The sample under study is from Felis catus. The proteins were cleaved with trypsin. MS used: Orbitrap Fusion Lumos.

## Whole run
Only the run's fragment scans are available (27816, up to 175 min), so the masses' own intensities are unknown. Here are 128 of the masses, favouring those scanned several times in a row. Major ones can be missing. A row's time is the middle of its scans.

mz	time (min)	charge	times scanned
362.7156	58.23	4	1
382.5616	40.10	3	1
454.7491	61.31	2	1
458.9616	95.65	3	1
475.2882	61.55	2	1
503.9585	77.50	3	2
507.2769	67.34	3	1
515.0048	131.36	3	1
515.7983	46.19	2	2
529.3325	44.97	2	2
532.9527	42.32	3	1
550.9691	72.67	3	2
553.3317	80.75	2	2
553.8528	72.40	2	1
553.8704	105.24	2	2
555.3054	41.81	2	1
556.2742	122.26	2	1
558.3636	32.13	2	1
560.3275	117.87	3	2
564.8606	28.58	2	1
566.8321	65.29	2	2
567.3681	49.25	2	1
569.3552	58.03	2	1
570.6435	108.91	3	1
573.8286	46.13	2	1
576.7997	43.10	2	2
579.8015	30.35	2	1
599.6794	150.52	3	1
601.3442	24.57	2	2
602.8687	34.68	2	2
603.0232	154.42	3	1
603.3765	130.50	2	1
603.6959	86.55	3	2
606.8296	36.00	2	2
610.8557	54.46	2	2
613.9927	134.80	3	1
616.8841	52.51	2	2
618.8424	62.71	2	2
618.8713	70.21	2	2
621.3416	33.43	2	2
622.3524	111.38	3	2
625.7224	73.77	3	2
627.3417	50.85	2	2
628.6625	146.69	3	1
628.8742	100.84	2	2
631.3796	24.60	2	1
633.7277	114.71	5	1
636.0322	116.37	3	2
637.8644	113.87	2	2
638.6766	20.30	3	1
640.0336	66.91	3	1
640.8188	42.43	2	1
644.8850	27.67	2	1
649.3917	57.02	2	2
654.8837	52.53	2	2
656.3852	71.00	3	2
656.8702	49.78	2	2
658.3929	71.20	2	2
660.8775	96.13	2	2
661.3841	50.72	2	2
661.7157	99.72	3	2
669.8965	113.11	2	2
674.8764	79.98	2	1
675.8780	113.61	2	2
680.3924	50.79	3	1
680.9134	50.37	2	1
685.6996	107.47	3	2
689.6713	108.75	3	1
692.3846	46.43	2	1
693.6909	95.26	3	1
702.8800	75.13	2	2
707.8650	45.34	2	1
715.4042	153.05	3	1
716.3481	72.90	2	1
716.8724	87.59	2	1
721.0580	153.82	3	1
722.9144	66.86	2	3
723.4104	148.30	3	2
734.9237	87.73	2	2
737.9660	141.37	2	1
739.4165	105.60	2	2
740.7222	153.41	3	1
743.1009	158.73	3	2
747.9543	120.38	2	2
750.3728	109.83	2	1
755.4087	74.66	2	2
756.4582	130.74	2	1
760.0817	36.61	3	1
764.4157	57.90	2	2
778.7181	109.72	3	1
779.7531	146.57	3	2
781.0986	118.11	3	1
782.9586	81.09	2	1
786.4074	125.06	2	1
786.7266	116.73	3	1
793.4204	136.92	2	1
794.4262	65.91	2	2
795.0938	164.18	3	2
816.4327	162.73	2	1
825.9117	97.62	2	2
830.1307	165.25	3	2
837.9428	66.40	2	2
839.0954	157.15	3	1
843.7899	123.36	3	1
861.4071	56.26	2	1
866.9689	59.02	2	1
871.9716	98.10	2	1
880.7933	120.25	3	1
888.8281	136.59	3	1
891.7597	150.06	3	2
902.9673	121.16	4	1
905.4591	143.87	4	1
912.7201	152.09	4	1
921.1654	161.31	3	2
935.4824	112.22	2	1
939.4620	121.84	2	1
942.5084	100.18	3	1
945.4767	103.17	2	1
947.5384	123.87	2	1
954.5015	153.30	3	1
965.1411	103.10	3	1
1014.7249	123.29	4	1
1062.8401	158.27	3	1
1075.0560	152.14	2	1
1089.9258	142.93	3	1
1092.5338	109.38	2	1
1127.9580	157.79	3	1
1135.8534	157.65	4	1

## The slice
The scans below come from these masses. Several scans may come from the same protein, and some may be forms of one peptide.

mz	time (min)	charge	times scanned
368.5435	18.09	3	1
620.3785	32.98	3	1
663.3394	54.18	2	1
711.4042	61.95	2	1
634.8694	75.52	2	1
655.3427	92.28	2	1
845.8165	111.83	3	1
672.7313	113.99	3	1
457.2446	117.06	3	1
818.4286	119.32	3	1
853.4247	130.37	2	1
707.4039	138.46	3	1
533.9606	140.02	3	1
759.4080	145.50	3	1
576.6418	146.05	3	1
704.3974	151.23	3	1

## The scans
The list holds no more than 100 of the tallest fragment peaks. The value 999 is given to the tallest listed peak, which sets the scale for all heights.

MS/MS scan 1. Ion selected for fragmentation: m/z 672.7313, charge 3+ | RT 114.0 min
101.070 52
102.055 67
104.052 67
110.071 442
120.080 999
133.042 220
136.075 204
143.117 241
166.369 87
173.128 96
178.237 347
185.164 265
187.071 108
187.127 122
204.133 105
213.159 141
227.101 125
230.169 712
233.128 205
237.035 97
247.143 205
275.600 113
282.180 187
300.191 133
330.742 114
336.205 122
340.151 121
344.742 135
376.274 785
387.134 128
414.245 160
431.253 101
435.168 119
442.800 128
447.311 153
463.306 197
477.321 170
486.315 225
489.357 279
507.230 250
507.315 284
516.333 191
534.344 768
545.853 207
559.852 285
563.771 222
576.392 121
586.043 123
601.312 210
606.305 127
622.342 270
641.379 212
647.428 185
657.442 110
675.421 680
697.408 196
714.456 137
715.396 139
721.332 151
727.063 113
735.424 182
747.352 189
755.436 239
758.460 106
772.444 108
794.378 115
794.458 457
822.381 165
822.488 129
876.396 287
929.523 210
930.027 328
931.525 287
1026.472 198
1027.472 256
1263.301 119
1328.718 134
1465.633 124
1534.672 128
ID: (tmt)-TK(tmt)PVSFYLDMK(tmt)
ID confidence: 99%
Protein: Alanine--glyoxylate aminotransferase (AGXT, P41689)
Matched peaks:
104.05 imm. M
120.08 imm. F
136.08 imm. Y
230.17 intact tag
344.74 b2++
376.27 y1+
442.80 b4++
486.32 b5++
507.32 y2+
559.85 b6++
622.34 y3+
641.38 b7++
735.42 y4+
755.44 b9++
1328.72 y9+

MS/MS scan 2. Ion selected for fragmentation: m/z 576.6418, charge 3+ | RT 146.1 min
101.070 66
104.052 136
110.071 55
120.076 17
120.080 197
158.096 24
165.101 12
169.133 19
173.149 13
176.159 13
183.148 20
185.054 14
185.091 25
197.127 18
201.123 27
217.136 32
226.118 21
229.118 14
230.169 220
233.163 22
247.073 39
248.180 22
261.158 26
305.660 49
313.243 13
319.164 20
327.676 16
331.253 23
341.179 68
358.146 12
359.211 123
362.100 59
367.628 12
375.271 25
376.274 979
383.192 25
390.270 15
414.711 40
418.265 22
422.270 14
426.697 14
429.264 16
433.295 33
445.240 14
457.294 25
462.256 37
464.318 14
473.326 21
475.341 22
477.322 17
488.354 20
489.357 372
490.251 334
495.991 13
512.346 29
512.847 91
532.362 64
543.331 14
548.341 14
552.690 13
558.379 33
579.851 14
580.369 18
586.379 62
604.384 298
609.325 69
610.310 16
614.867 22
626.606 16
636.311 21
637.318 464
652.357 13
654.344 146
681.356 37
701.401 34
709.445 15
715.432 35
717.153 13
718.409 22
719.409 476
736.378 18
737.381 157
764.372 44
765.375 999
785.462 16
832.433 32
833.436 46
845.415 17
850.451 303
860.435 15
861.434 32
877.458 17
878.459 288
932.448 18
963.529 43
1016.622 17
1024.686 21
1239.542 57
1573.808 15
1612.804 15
ID: (tmt)-EMFQIMDDIK(tmt)
ID confidence: 99%
Protein: Alanine--glyoxylate aminotransferase (AGXT, P41689)
Matched peaks:
101.07 imm. Q
104.05 imm. M
120.08 imm. F
201.12 int DI-CO
229.12 int DI
230.17 intact tag
247.07 int MD
359.21 b1+
362.10 int MDD
376.27 y1+
462.26 a2+
489.36 y2+
490.25 b2+
586.38 y3-H2O+
604.38 y3+
609.33 a3+
637.32 b3+
701.40 y4-H2O+
719.41 y4+
737.38 a4+
765.38 b4+
832.43 y5-H2O+
850.45 y5+
861.43 b5-NH3+
878.46 b5+
963.53 y6+
1239.54 b8+

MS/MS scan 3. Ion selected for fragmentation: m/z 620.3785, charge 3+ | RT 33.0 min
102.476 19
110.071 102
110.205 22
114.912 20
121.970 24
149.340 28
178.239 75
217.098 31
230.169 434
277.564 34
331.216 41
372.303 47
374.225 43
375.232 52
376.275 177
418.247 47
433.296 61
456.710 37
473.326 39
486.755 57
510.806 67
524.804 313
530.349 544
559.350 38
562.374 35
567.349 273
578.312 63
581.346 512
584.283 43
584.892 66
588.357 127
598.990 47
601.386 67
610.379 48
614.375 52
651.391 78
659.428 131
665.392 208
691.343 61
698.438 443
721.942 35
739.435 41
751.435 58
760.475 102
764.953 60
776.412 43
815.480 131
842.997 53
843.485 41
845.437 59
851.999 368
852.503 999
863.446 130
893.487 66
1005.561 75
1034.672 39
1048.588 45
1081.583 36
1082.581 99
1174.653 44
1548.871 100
ID: (tmt)-TSGSEK(tmt)LPAPGK(tmt)
ID confidence: 99%
Protein: Ladinin-1 (LAD1, A0ABI7W7U8)
Matched peaks:
230.17 intact tag
331.22 b1+
376.28 y1+
418.25 b2+
433.30 y2+
524.80 b6++
530.35 y3+
581.35 b7++
584.89 y7++
601.39 y4+
614.38 precursor-H2O+++
665.39 b9++
691.34 b5+
698.44 y5+
764.95 y11++

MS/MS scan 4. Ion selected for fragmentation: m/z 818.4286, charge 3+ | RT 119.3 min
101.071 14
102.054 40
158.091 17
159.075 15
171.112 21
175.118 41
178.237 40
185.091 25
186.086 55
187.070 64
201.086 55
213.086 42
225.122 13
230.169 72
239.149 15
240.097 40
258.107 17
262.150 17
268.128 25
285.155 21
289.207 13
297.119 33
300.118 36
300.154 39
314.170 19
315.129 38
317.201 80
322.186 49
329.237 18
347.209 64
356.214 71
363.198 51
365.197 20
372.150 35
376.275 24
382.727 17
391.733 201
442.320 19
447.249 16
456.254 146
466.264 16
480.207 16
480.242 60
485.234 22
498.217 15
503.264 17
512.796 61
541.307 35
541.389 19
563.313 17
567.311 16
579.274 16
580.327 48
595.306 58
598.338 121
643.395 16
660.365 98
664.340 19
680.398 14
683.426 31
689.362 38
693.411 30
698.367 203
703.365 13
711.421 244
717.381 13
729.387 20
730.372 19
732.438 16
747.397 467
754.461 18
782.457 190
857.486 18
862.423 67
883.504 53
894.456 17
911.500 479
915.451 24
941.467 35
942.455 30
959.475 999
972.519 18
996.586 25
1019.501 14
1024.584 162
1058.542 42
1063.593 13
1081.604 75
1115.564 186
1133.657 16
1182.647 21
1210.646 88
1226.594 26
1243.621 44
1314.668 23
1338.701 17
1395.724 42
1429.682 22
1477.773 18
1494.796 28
ID: (tmt)-SPPSLAELGEQGVPDSPTVTSR
ID confidence: 99%
Protein: Ladinin-1 (LAD1, A0ABI7W7U8)
Matched peaks:
101.07 imm. Q
102.05 imm. E
158.09 y1-NH3+
159.08 int GE-CO
171.11 int LG
175.12 y1+
185.09 int PS
186.09 int QG
187.07 int GE
201.09 int AE
213.09 int PD
230.17 intact tag
240.10 int EQ-H2O
258.11 int EQ
262.15 y2+
285.16 int QGV
289.21 a1+
297.12 int GEQ-H2O
300.12 int PDS
300.15 int ELG
314.17 int LAE
315.13 int GEQ
317.20 b1+
363.20 y3+
365.20 y7-H2O++
372.15 int GEQG
466.26 int PPSLA
480.24 y9++
498.22 int PDSPT
563.31 y5+
580.33 b4-H2O+
595.31 int PPSLAE
598.34 b4+
660.37 y6+
683.43 a5+
693.41 b5-H2O+
711.42 b5+
729.39 y7-H2O+
730.37 y7-NH3+
747.40 y7+
754.46 a6+
782.46 b6+
862.42 y8+
883.50 a7+
911.50 b7+
941.47 y9-H2O+
942.46 y9-NH3+
959.48 y9+
996.59 a8+
1024.58 b8+
1058.54 y10+
1063.59 b9-H2O+
1081.60 b9+
1115.56 y11+
1182.65 a10+
1210.65 b10+
1226.59 y12-NH3+
1243.62 y12+
1338.70 b11+
1395.72 b12+
1429.68 y14+
1477.77 b13-NH3+
1494.80 b13+

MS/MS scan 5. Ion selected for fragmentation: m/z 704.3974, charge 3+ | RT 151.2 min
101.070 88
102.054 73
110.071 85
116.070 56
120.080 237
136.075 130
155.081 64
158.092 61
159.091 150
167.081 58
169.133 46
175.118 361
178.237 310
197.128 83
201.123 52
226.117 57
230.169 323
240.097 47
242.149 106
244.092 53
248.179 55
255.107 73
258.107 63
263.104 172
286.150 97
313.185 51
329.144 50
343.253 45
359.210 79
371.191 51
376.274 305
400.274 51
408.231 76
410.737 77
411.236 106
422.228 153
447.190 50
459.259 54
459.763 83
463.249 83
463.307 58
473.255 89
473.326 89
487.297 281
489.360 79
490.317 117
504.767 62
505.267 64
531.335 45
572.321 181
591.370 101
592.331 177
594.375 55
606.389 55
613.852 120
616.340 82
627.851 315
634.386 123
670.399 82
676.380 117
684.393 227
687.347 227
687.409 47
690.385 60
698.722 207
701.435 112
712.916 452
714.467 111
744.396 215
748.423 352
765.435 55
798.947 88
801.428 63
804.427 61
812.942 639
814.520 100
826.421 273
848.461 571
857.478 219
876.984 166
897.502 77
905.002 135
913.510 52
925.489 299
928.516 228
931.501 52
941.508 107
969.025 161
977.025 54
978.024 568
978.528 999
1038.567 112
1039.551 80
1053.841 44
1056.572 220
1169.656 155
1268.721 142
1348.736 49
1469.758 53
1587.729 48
ID: (tmt)-ENVDRVIQALQEALQR
ID confidence: 99%
Protein: Alanine--glyoxylate aminotransferase (AGXT, P41689)
Matched peaks:
101.07 imm. Q
102.05 imm. E
158.09 y1-NH3+
175.12 y1+
230.17 intact tag
240.10 int QE-H2O
242.15 int IQ
258.11 int QE
286.15 y2-NH3+
313.19 int IQA
329.14 int NVD
359.21 b1+
371.19 int LQE
422.23 b5++
463.25 b6-NH3++
473.26 b2+
487.30 y4+
572.32 b3+
592.33 b8++
616.34 y5+
627.85 b9++
684.39 b10++
687.35 b4+
698.72 precursor-NH3+++
712.92 y12++
744.40 y6+
748.42 b11++
804.43 b12-NH3++
812.94 b12++
826.42 b5-NH3+
848.46 b13++
857.48 y7+
876.98 y15++
905.00 b14++
925.49 b6-NH3+
928.52 y8+
969.03 b15++
1038.57 b7-NH3+
1039.55 y9-NH3+
1056.57 y9+
1169.66 y10+
1268.72 y11+

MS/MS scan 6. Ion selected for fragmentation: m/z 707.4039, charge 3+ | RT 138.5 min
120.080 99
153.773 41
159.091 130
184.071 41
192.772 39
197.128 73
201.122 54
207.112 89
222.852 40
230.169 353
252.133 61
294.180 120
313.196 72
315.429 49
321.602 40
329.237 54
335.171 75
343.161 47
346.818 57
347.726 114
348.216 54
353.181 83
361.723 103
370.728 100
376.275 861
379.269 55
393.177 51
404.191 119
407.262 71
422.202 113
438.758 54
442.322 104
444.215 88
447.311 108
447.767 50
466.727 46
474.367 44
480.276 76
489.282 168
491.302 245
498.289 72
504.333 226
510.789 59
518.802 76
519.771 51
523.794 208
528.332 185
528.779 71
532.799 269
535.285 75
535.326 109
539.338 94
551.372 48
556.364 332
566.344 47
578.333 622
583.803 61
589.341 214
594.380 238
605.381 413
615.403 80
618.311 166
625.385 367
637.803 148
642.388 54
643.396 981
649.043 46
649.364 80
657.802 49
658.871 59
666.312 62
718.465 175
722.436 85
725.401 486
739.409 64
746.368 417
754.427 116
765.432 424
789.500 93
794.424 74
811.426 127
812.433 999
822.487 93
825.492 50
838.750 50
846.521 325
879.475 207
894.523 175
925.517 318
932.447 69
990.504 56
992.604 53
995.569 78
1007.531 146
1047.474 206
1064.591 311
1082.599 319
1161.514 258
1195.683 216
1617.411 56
ID: (tmt)-VLNSPPGTSLISFSDK(tmt)
ID confidence: 99%
Protein: Alanine--glyoxylate aminotransferase (AGXT, P41689)
Matched peaks:
120.08 imm. F
201.12 int SL
230.17 intact tag
252.13 int PPG
329.24 b1+
343.16 int PGTS
353.18 int PPGT
376.28 y1+
442.32 b2+
491.30 y2+
539.34 b3-NH3+
556.36 b3+
578.33 y3+
615.40 a4+
625.39 b4-H2O+
643.40 b4+
722.44 b5-H2O+
725.40 y4+
739.41 y12++
794.42 y5-H2O+
812.43 y5+
894.52 b7+
925.52 y6+
995.57 b8+
1064.59 b9-H2O+
1082.60 b9+
1195.68 b10+
Likely co-fragmented peptide: (tmt)-IC(cam)DQWDNLGALTQK(tmt) (3+, m/z 707.38): y2+ 504.33, y3+ 605.38, b3+ 618.31, y4+ 718.47, b4+ 746.37, y5+ 789.50, y6+ 846.52, b5+ 932.45, b6+ 1047.47, b7+ 1161.51

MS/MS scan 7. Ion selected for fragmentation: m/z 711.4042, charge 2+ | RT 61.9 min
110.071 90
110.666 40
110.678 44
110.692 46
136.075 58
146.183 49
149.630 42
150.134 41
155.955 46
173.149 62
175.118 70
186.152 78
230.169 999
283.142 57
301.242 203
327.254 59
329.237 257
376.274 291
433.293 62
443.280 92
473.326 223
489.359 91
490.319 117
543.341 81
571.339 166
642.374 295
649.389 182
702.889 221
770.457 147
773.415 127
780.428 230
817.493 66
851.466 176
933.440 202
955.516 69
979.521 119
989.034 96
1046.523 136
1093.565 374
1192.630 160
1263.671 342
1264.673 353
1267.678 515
ID: (tmt)-VNQAMC(cam)LK(tmt)
ID confidence: 99%
Protein: L-gulonate 3-dehydrogenase (CRYL1, A0ABI7YSW0)
Matched peaks:
230.17 intact tag
301.24 a1+
329.24 b1+
376.27 y1+
443.28 b2+
489.36 y2+
543.34 a3+
571.34 b3+
642.37 b4+
649.39 y3+
702.89 precursor-NH3++
773.42 b5+
780.43 y4+
851.47 y5+
933.44 b6+
979.52 y6+
1046.52 b7+
1093.57 y7+

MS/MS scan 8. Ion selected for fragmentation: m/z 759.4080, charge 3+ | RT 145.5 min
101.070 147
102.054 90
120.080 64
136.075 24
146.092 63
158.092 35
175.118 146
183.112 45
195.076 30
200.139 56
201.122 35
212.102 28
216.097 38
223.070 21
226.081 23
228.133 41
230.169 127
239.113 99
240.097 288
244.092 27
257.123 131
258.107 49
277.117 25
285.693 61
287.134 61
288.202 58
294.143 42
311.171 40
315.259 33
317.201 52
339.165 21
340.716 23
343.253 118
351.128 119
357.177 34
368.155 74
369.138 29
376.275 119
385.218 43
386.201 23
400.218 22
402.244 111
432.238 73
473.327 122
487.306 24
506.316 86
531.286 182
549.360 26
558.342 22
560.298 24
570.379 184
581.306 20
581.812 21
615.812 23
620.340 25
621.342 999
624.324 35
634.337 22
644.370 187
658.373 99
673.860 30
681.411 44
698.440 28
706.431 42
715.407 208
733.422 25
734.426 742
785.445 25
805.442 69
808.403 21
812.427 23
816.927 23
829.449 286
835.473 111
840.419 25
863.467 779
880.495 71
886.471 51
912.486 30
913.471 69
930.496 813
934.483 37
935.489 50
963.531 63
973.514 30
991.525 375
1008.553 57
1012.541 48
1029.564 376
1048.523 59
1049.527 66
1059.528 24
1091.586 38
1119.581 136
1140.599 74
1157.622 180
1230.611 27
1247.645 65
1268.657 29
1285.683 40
ID: (tmt)-LYDIEQQQVTNALENIR
ID confidence: 99%
Protein: L-gulonate 3-dehydrogenase (CRYL1, A0ABI7YSW0)
Matched peaks:
101.07 imm. Q
102.05 imm. E
136.08 imm. Y
158.09 y1-NH3+
175.12 y1+
183.11 int VT-H2O
200.14 int QV-CO
201.12 int VT
216.10 int TN
226.08 int EN-H2O
228.13 int QV
230.17 intact tag
240.10 int EQ-H2O
244.09 int EN
257.12 int QQ
258.11 int EQ
287.13 int TNA
288.20 y2+
315.26 a1+
339.17 int LEN-H2O
343.25 b1+
357.18 int LEN
385.22 y3-NH3+
386.20 int VTNA
400.22 int TNAL
402.24 y3+
506.32 b2+
531.29 y4+
621.34 b3+
634.34 y11-H2O++
644.37 y5+
706.43 a4+
715.41 y6+
734.43 b4+
812.43 y7-NH3+
829.45 y7+
835.47 a5+
863.47 b5+
912.49 y8-H2O+
913.47 y8-NH3+
930.50 y8+
963.53 a6+
973.51 b6-H2O+
991.53 b6+
1012.54 y9-NH3+
1029.56 y9+
1091.59 a7+
1119.58 b7+
1140.60 y10-NH3+
1157.62 y10+
1230.61 b8-NH3+
1247.65 b8+
1268.66 y11-NH3+
1285.68 y11+

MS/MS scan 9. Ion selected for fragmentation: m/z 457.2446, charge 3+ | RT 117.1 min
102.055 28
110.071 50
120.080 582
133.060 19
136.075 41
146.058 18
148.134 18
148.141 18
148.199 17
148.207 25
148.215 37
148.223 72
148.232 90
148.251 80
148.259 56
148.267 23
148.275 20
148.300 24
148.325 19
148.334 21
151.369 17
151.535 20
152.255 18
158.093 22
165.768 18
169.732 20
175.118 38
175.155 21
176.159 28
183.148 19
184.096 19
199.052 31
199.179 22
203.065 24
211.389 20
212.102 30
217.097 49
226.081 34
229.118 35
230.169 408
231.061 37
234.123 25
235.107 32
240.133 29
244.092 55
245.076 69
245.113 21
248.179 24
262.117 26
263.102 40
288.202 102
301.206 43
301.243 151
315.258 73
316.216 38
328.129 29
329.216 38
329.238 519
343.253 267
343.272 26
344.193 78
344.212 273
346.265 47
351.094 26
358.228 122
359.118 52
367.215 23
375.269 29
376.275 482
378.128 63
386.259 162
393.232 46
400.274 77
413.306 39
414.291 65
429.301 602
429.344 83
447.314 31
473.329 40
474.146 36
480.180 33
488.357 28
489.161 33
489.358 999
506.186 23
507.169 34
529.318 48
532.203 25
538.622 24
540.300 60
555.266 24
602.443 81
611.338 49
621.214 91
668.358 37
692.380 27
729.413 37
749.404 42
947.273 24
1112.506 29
ID: FDDENFILK(tmt)
ID confidence: 99%
Protein: Peptidyl-prolyl cis-trans isomerase A (PPIA, Q8HXS3)
Matched peaks:
102.06 imm. E
120.08 imm. F
230.17 intact tag
235.11 a2+
263.10 b2+
359.12 int DEN
376.28 y1+
378.13 b3+
474.15 int DDEN
489.16 b4-H2O+
489.36 y2+
506.19 int DENF
507.17 b4+
602.44 y3+
621.21 b5+

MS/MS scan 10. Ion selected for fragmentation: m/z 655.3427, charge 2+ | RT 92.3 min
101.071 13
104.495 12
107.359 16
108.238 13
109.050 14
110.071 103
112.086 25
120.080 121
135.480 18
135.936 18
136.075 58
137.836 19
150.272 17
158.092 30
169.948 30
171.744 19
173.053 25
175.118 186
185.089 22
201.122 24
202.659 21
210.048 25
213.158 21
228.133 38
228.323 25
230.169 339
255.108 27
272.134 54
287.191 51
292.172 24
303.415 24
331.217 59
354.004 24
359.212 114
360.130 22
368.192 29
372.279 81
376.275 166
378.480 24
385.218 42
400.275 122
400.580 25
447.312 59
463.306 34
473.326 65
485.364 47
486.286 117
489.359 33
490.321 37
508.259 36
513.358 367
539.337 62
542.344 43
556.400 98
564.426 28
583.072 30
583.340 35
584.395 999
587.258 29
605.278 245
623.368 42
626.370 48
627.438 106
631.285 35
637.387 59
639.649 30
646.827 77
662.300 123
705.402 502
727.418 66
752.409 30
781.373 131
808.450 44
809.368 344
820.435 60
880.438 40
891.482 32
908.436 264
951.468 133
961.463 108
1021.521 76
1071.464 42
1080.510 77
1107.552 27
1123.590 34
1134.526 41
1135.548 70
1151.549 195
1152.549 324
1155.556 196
ID: (tmt)-EMDGFVLNR
ID confidence: 99%
Protein: L-gulonate 3-dehydrogenase (CRYL1, A0ABI7YSW0)
Matched peaks:
112.09 imm. R-NH3
120.08 imm. F
158.09 y1-NH3+
175.12 y1+
230.17 intact tag
272.13 y2-NH3+
331.22 a1+
359.21 b1+
385.22 y3-NH3+
605.28 b3+
646.83 precursor-NH3++
662.30 b4+
705.40 y6+
781.37 a5+
809.37 b5+
820.44 y7+
880.44 a6+
908.44 b6+
951.47 y8+
1021.52 b7+

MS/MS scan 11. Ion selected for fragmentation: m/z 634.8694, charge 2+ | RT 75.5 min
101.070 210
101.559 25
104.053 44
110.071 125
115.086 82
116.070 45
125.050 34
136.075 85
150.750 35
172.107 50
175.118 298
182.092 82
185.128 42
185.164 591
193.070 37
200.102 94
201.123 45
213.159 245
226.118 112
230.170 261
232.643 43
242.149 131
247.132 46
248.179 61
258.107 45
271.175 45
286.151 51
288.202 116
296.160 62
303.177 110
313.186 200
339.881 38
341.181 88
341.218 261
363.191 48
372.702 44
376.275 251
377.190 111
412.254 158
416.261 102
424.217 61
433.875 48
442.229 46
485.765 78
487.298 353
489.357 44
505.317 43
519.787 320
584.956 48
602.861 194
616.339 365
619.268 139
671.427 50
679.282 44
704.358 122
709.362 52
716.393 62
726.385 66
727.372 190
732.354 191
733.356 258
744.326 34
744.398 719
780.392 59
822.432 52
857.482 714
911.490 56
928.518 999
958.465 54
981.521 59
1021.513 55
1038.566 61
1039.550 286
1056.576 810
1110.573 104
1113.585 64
Compared with scan 5, the neutral mass is about 842.45 Da lighter. The peaks in common include scan 5's y1+, y4+, y5+, y6+, y7+, y8+ and y9+.
ID: VIQALQEALQR
ID confidence: 99%
Protein: Alanine--glyoxylate aminotransferase (AGXT, P41689)
Matched peaks:
101.07 imm. Q
172.11 int QA-CO
175.12 y1+
185.13 int AL
185.16 a2+
200.10 int QA
213.16 b2+
242.15 int IQ
258.11 int QE
286.15 y2-NH3+
303.18 y2+
313.19 int IQA
341.22 b3+
372.70 y6++
412.25 b4+
416.26 y3+
442.23 int ALQE
487.30 y4+
519.79 y9-H2O++
616.34 y5+
726.39 y6-H2O+
727.37 y6-NH3+
744.40 y6+
857.48 y7+
911.49 y8-NH3+
928.52 y8+
1038.57 y9-H2O+
1039.55 y9-NH3+
1056.58 y9+

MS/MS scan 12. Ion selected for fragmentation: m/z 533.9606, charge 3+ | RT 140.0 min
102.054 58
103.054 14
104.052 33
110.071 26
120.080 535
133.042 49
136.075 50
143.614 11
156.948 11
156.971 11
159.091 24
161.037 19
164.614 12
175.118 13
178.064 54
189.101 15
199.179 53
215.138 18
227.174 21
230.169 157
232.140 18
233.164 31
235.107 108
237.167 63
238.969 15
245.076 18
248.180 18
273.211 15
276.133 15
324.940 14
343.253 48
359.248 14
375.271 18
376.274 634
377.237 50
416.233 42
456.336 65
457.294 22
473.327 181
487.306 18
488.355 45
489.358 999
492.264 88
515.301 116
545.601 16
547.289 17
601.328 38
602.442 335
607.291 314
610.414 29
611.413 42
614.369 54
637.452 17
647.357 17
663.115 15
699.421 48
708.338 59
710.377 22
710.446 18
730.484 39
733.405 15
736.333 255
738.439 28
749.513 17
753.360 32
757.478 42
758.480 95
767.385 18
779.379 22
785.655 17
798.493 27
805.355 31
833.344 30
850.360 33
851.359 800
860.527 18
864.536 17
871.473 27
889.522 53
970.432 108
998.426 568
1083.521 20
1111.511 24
Against scan 9, the neutral mass is about 230.15 Da heavier. Recurring here: scan 9's y1+, y2+ and y3+. Moved by the same mass: scan 9's b5+ to 851.36.
ID: (tmt)-FDDEN(deam)FILK(tmt)
ID confidence: 99%
Protein: Peptidyl-prolyl cis-trans isomerase A (PPIA, Q8HXS3)
Matched peaks:
102.05 imm. E
120.08 imm. F
199.18 int IL-CO
227.17 int IL
230.17 intact tag
245.08 int DE
359.25 y1-NH3+
376.27 y1+
377.24 b1+
489.36 y2+
492.26 b2+
602.44 y3+
607.29 b3+
708.34 a4+
736.33 b4+
749.51 y4+
833.34 b5-H2O+
851.36 b5+
864.54 y5+
970.43 a6+
998.43 b6+
1083.52 a7+
1111.51 b7+

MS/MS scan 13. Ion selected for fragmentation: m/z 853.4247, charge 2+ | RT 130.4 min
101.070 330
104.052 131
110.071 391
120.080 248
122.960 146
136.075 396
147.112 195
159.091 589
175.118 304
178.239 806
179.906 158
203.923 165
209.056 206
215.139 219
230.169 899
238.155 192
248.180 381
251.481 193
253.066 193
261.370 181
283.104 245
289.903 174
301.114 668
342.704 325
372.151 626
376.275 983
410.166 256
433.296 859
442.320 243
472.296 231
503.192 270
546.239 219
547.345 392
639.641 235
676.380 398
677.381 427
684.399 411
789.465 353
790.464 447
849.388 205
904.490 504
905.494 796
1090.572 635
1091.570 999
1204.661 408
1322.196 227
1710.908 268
ID: DGQAMLWDLNEGK(tmt)
ID confidence: 98%
Protein: Small ribosomal subunit protein RACK1 (RACK1, A0ABI7Z9T3)
Matched peaks:
101.07 imm. Q
104.05 imm. M
159.09 imm. W
230.17 intact tag
283.10 b3-H2O+
301.11 b3+
372.15 b4+
376.28 y1+
433.30 y2+
503.19 b5+
546.24 int MLWD
676.38 y4+
789.47 y5+
904.49 y6+
1090.57 y7+

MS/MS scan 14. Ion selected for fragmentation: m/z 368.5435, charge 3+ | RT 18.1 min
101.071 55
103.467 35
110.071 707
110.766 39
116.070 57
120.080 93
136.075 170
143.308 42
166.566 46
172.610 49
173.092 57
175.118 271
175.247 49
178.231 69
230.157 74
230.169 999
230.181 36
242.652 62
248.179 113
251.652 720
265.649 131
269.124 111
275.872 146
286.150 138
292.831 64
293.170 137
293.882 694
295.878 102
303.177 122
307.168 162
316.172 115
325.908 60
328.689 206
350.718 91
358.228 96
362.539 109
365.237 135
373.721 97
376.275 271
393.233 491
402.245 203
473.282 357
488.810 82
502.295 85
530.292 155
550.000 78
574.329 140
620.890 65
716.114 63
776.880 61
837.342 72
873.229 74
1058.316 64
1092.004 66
ID: (tmt)-YHTAVQR
ID confidence: 99%
Protein: Ladinin-1 (LAD1, A0ABI7W7U8)
Matched peaks:
101.07 imm. Q
110.07 imm. H
136.08 imm. Y
175.12 y1+
230.17 intact tag
265.65 b2++
286.15 y2-NH3+
303.18 y2+
307.17 b3-H2O++
316.17 b3++
362.54 precursor-H2O+++
365.24 a1+
393.23 b1+
402.25 y3+
473.28 y4+
502.30 a2+
530.29 b2+
574.33 y5+

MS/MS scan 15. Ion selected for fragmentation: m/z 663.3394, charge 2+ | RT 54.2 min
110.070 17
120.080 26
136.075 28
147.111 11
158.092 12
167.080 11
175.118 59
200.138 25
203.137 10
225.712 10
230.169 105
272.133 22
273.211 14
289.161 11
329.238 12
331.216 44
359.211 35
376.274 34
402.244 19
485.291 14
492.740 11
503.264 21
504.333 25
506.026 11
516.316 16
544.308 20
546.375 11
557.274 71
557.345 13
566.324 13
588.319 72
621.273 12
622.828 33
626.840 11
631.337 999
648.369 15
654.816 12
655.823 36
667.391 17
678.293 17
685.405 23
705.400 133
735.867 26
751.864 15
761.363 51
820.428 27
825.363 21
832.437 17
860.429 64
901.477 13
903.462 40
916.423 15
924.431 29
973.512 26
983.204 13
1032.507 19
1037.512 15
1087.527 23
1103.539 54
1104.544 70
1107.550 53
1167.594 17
Against scan 10, the neutral mass is about 15.99 Da heavier. Recurring here: that scan's b1+, y1+, y6+ and y7+. Shifted by that mass: that scan's b3+ to 621.27, b4+ to 678.29, b5+ to 825.36, b6+ to 924.43, b7+ to 1037.51.
ID: (tmt)-EM(ox)DGFVLNR
ID confidence: 99%
Protein: L-gulonate 3-dehydrogenase (CRYL1, A0ABI7YSW0)
Matched peaks:
120.08 imm. F
158.09 y1-NH3+
175.12 y1+
230.17 intact tag
272.13 y2-NH3+
289.16 y2+
331.22 a1+
359.21 b1+
402.24 y3+
557.27 b3-CH4SO+
621.27 b3+
631.34 precursor-CH4SO++
678.29 b4+
705.40 y6+
761.36 b5-CH4SO+
820.43 y7+
825.36 b5+
860.43 b6-CH4SO+
903.46 y8-CH4SO+
924.43 b6+
973.51 b7-CH4SO+
1037.51 b7+

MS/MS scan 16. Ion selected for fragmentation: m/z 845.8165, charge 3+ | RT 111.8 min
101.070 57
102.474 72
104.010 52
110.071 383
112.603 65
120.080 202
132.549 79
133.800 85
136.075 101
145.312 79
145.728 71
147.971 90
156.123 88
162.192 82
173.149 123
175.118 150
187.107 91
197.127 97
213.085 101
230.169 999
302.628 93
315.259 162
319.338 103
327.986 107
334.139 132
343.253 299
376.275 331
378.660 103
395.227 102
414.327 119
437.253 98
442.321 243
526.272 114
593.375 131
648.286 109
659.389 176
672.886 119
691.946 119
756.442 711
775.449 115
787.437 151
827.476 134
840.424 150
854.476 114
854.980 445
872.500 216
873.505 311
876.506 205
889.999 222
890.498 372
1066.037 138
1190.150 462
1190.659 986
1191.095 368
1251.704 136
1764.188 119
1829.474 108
ID: (tmt)-LVSEEFSISEK(tmt)APGPEK(tmt) via the M+1 peak
ID confidence: 90%
Protein: Ladinin-1 (LAD1, A0ABI7W7U8)
Matched peaks:
120.08 imm. F
230.17 intact tag
315.26 a1+
343.25 b1+
376.28 y1+
414.33 a2+
442.32 b2+
659.39 y4+
756.44 y5+
787.44 b5+
827.48 y6+
854.48 b11++
854.98 b11++ 13C
890.00 b12++
890.50 b12++ 13C

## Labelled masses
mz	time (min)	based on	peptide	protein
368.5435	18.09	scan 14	(tmt)-YHTAVQR	LAD1
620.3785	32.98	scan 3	(tmt)-TSGSEK(tmt)LPAPGK(tmt)	LAD1
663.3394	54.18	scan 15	(tmt)-EM(ox)DGFVLNR	CRYL1
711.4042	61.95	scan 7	(tmt)-VNQAMC(cam)LK(tmt)	CRYL1
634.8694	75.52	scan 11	VIQALQEALQR	AGXT
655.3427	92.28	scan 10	(tmt)-EMDGFVLNR	CRYL1
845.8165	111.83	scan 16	(tmt)-LVSEEFSISEK(tmt)APGPEK(tmt) via the M+1 peak	LAD1
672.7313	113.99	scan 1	(tmt)-TK(tmt)PVSFYLDMK(tmt)	AGXT
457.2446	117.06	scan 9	FDDENFILK(tmt)	PPIA
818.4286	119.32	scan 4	(tmt)-SPPSLAELGEQGVPDSPTVTSR	LAD1
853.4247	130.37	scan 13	DGQAMLWDLNEGK(tmt)	RACK1
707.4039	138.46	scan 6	(tmt)-VLNSPPGTSLISFSDK(tmt)	AGXT
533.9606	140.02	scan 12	(tmt)-FDDEN(deam)FILK(tmt)	PPIA
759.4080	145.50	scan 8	(tmt)-LYDIEQQQVTNALENIR	CRYL1
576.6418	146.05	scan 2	(tmt)-EMFQIMDDIK(tmt)	AGXT
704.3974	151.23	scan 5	(tmt)-ENVDRVIQALQEALQR	AGXT

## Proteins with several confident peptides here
- Scans 1, 2, 5, 6 and 11: 5 peptides of Alanine--glyoxylate aminotransferase (AGXT, P41689). These scans cover residues 74-83, 232-247, 257-267 and 393-408 of its 414 residues.
- Scans 3, 4, 14 and 16: 4 peptides of Ladinin-1 (LAD1, A0ABI7W7U8). These scans cover residues 195-211, 230-241, 311-332 and 408-414 of its 514 residues.
- Scans 7, 8, 10 and 15: 3 peptides of L-gulonate 3-dehydrogenase (CRYL1, A0ABI7YSW0). These scans cover residues 34-50, 189-197 and 280-287 of its 319 residues.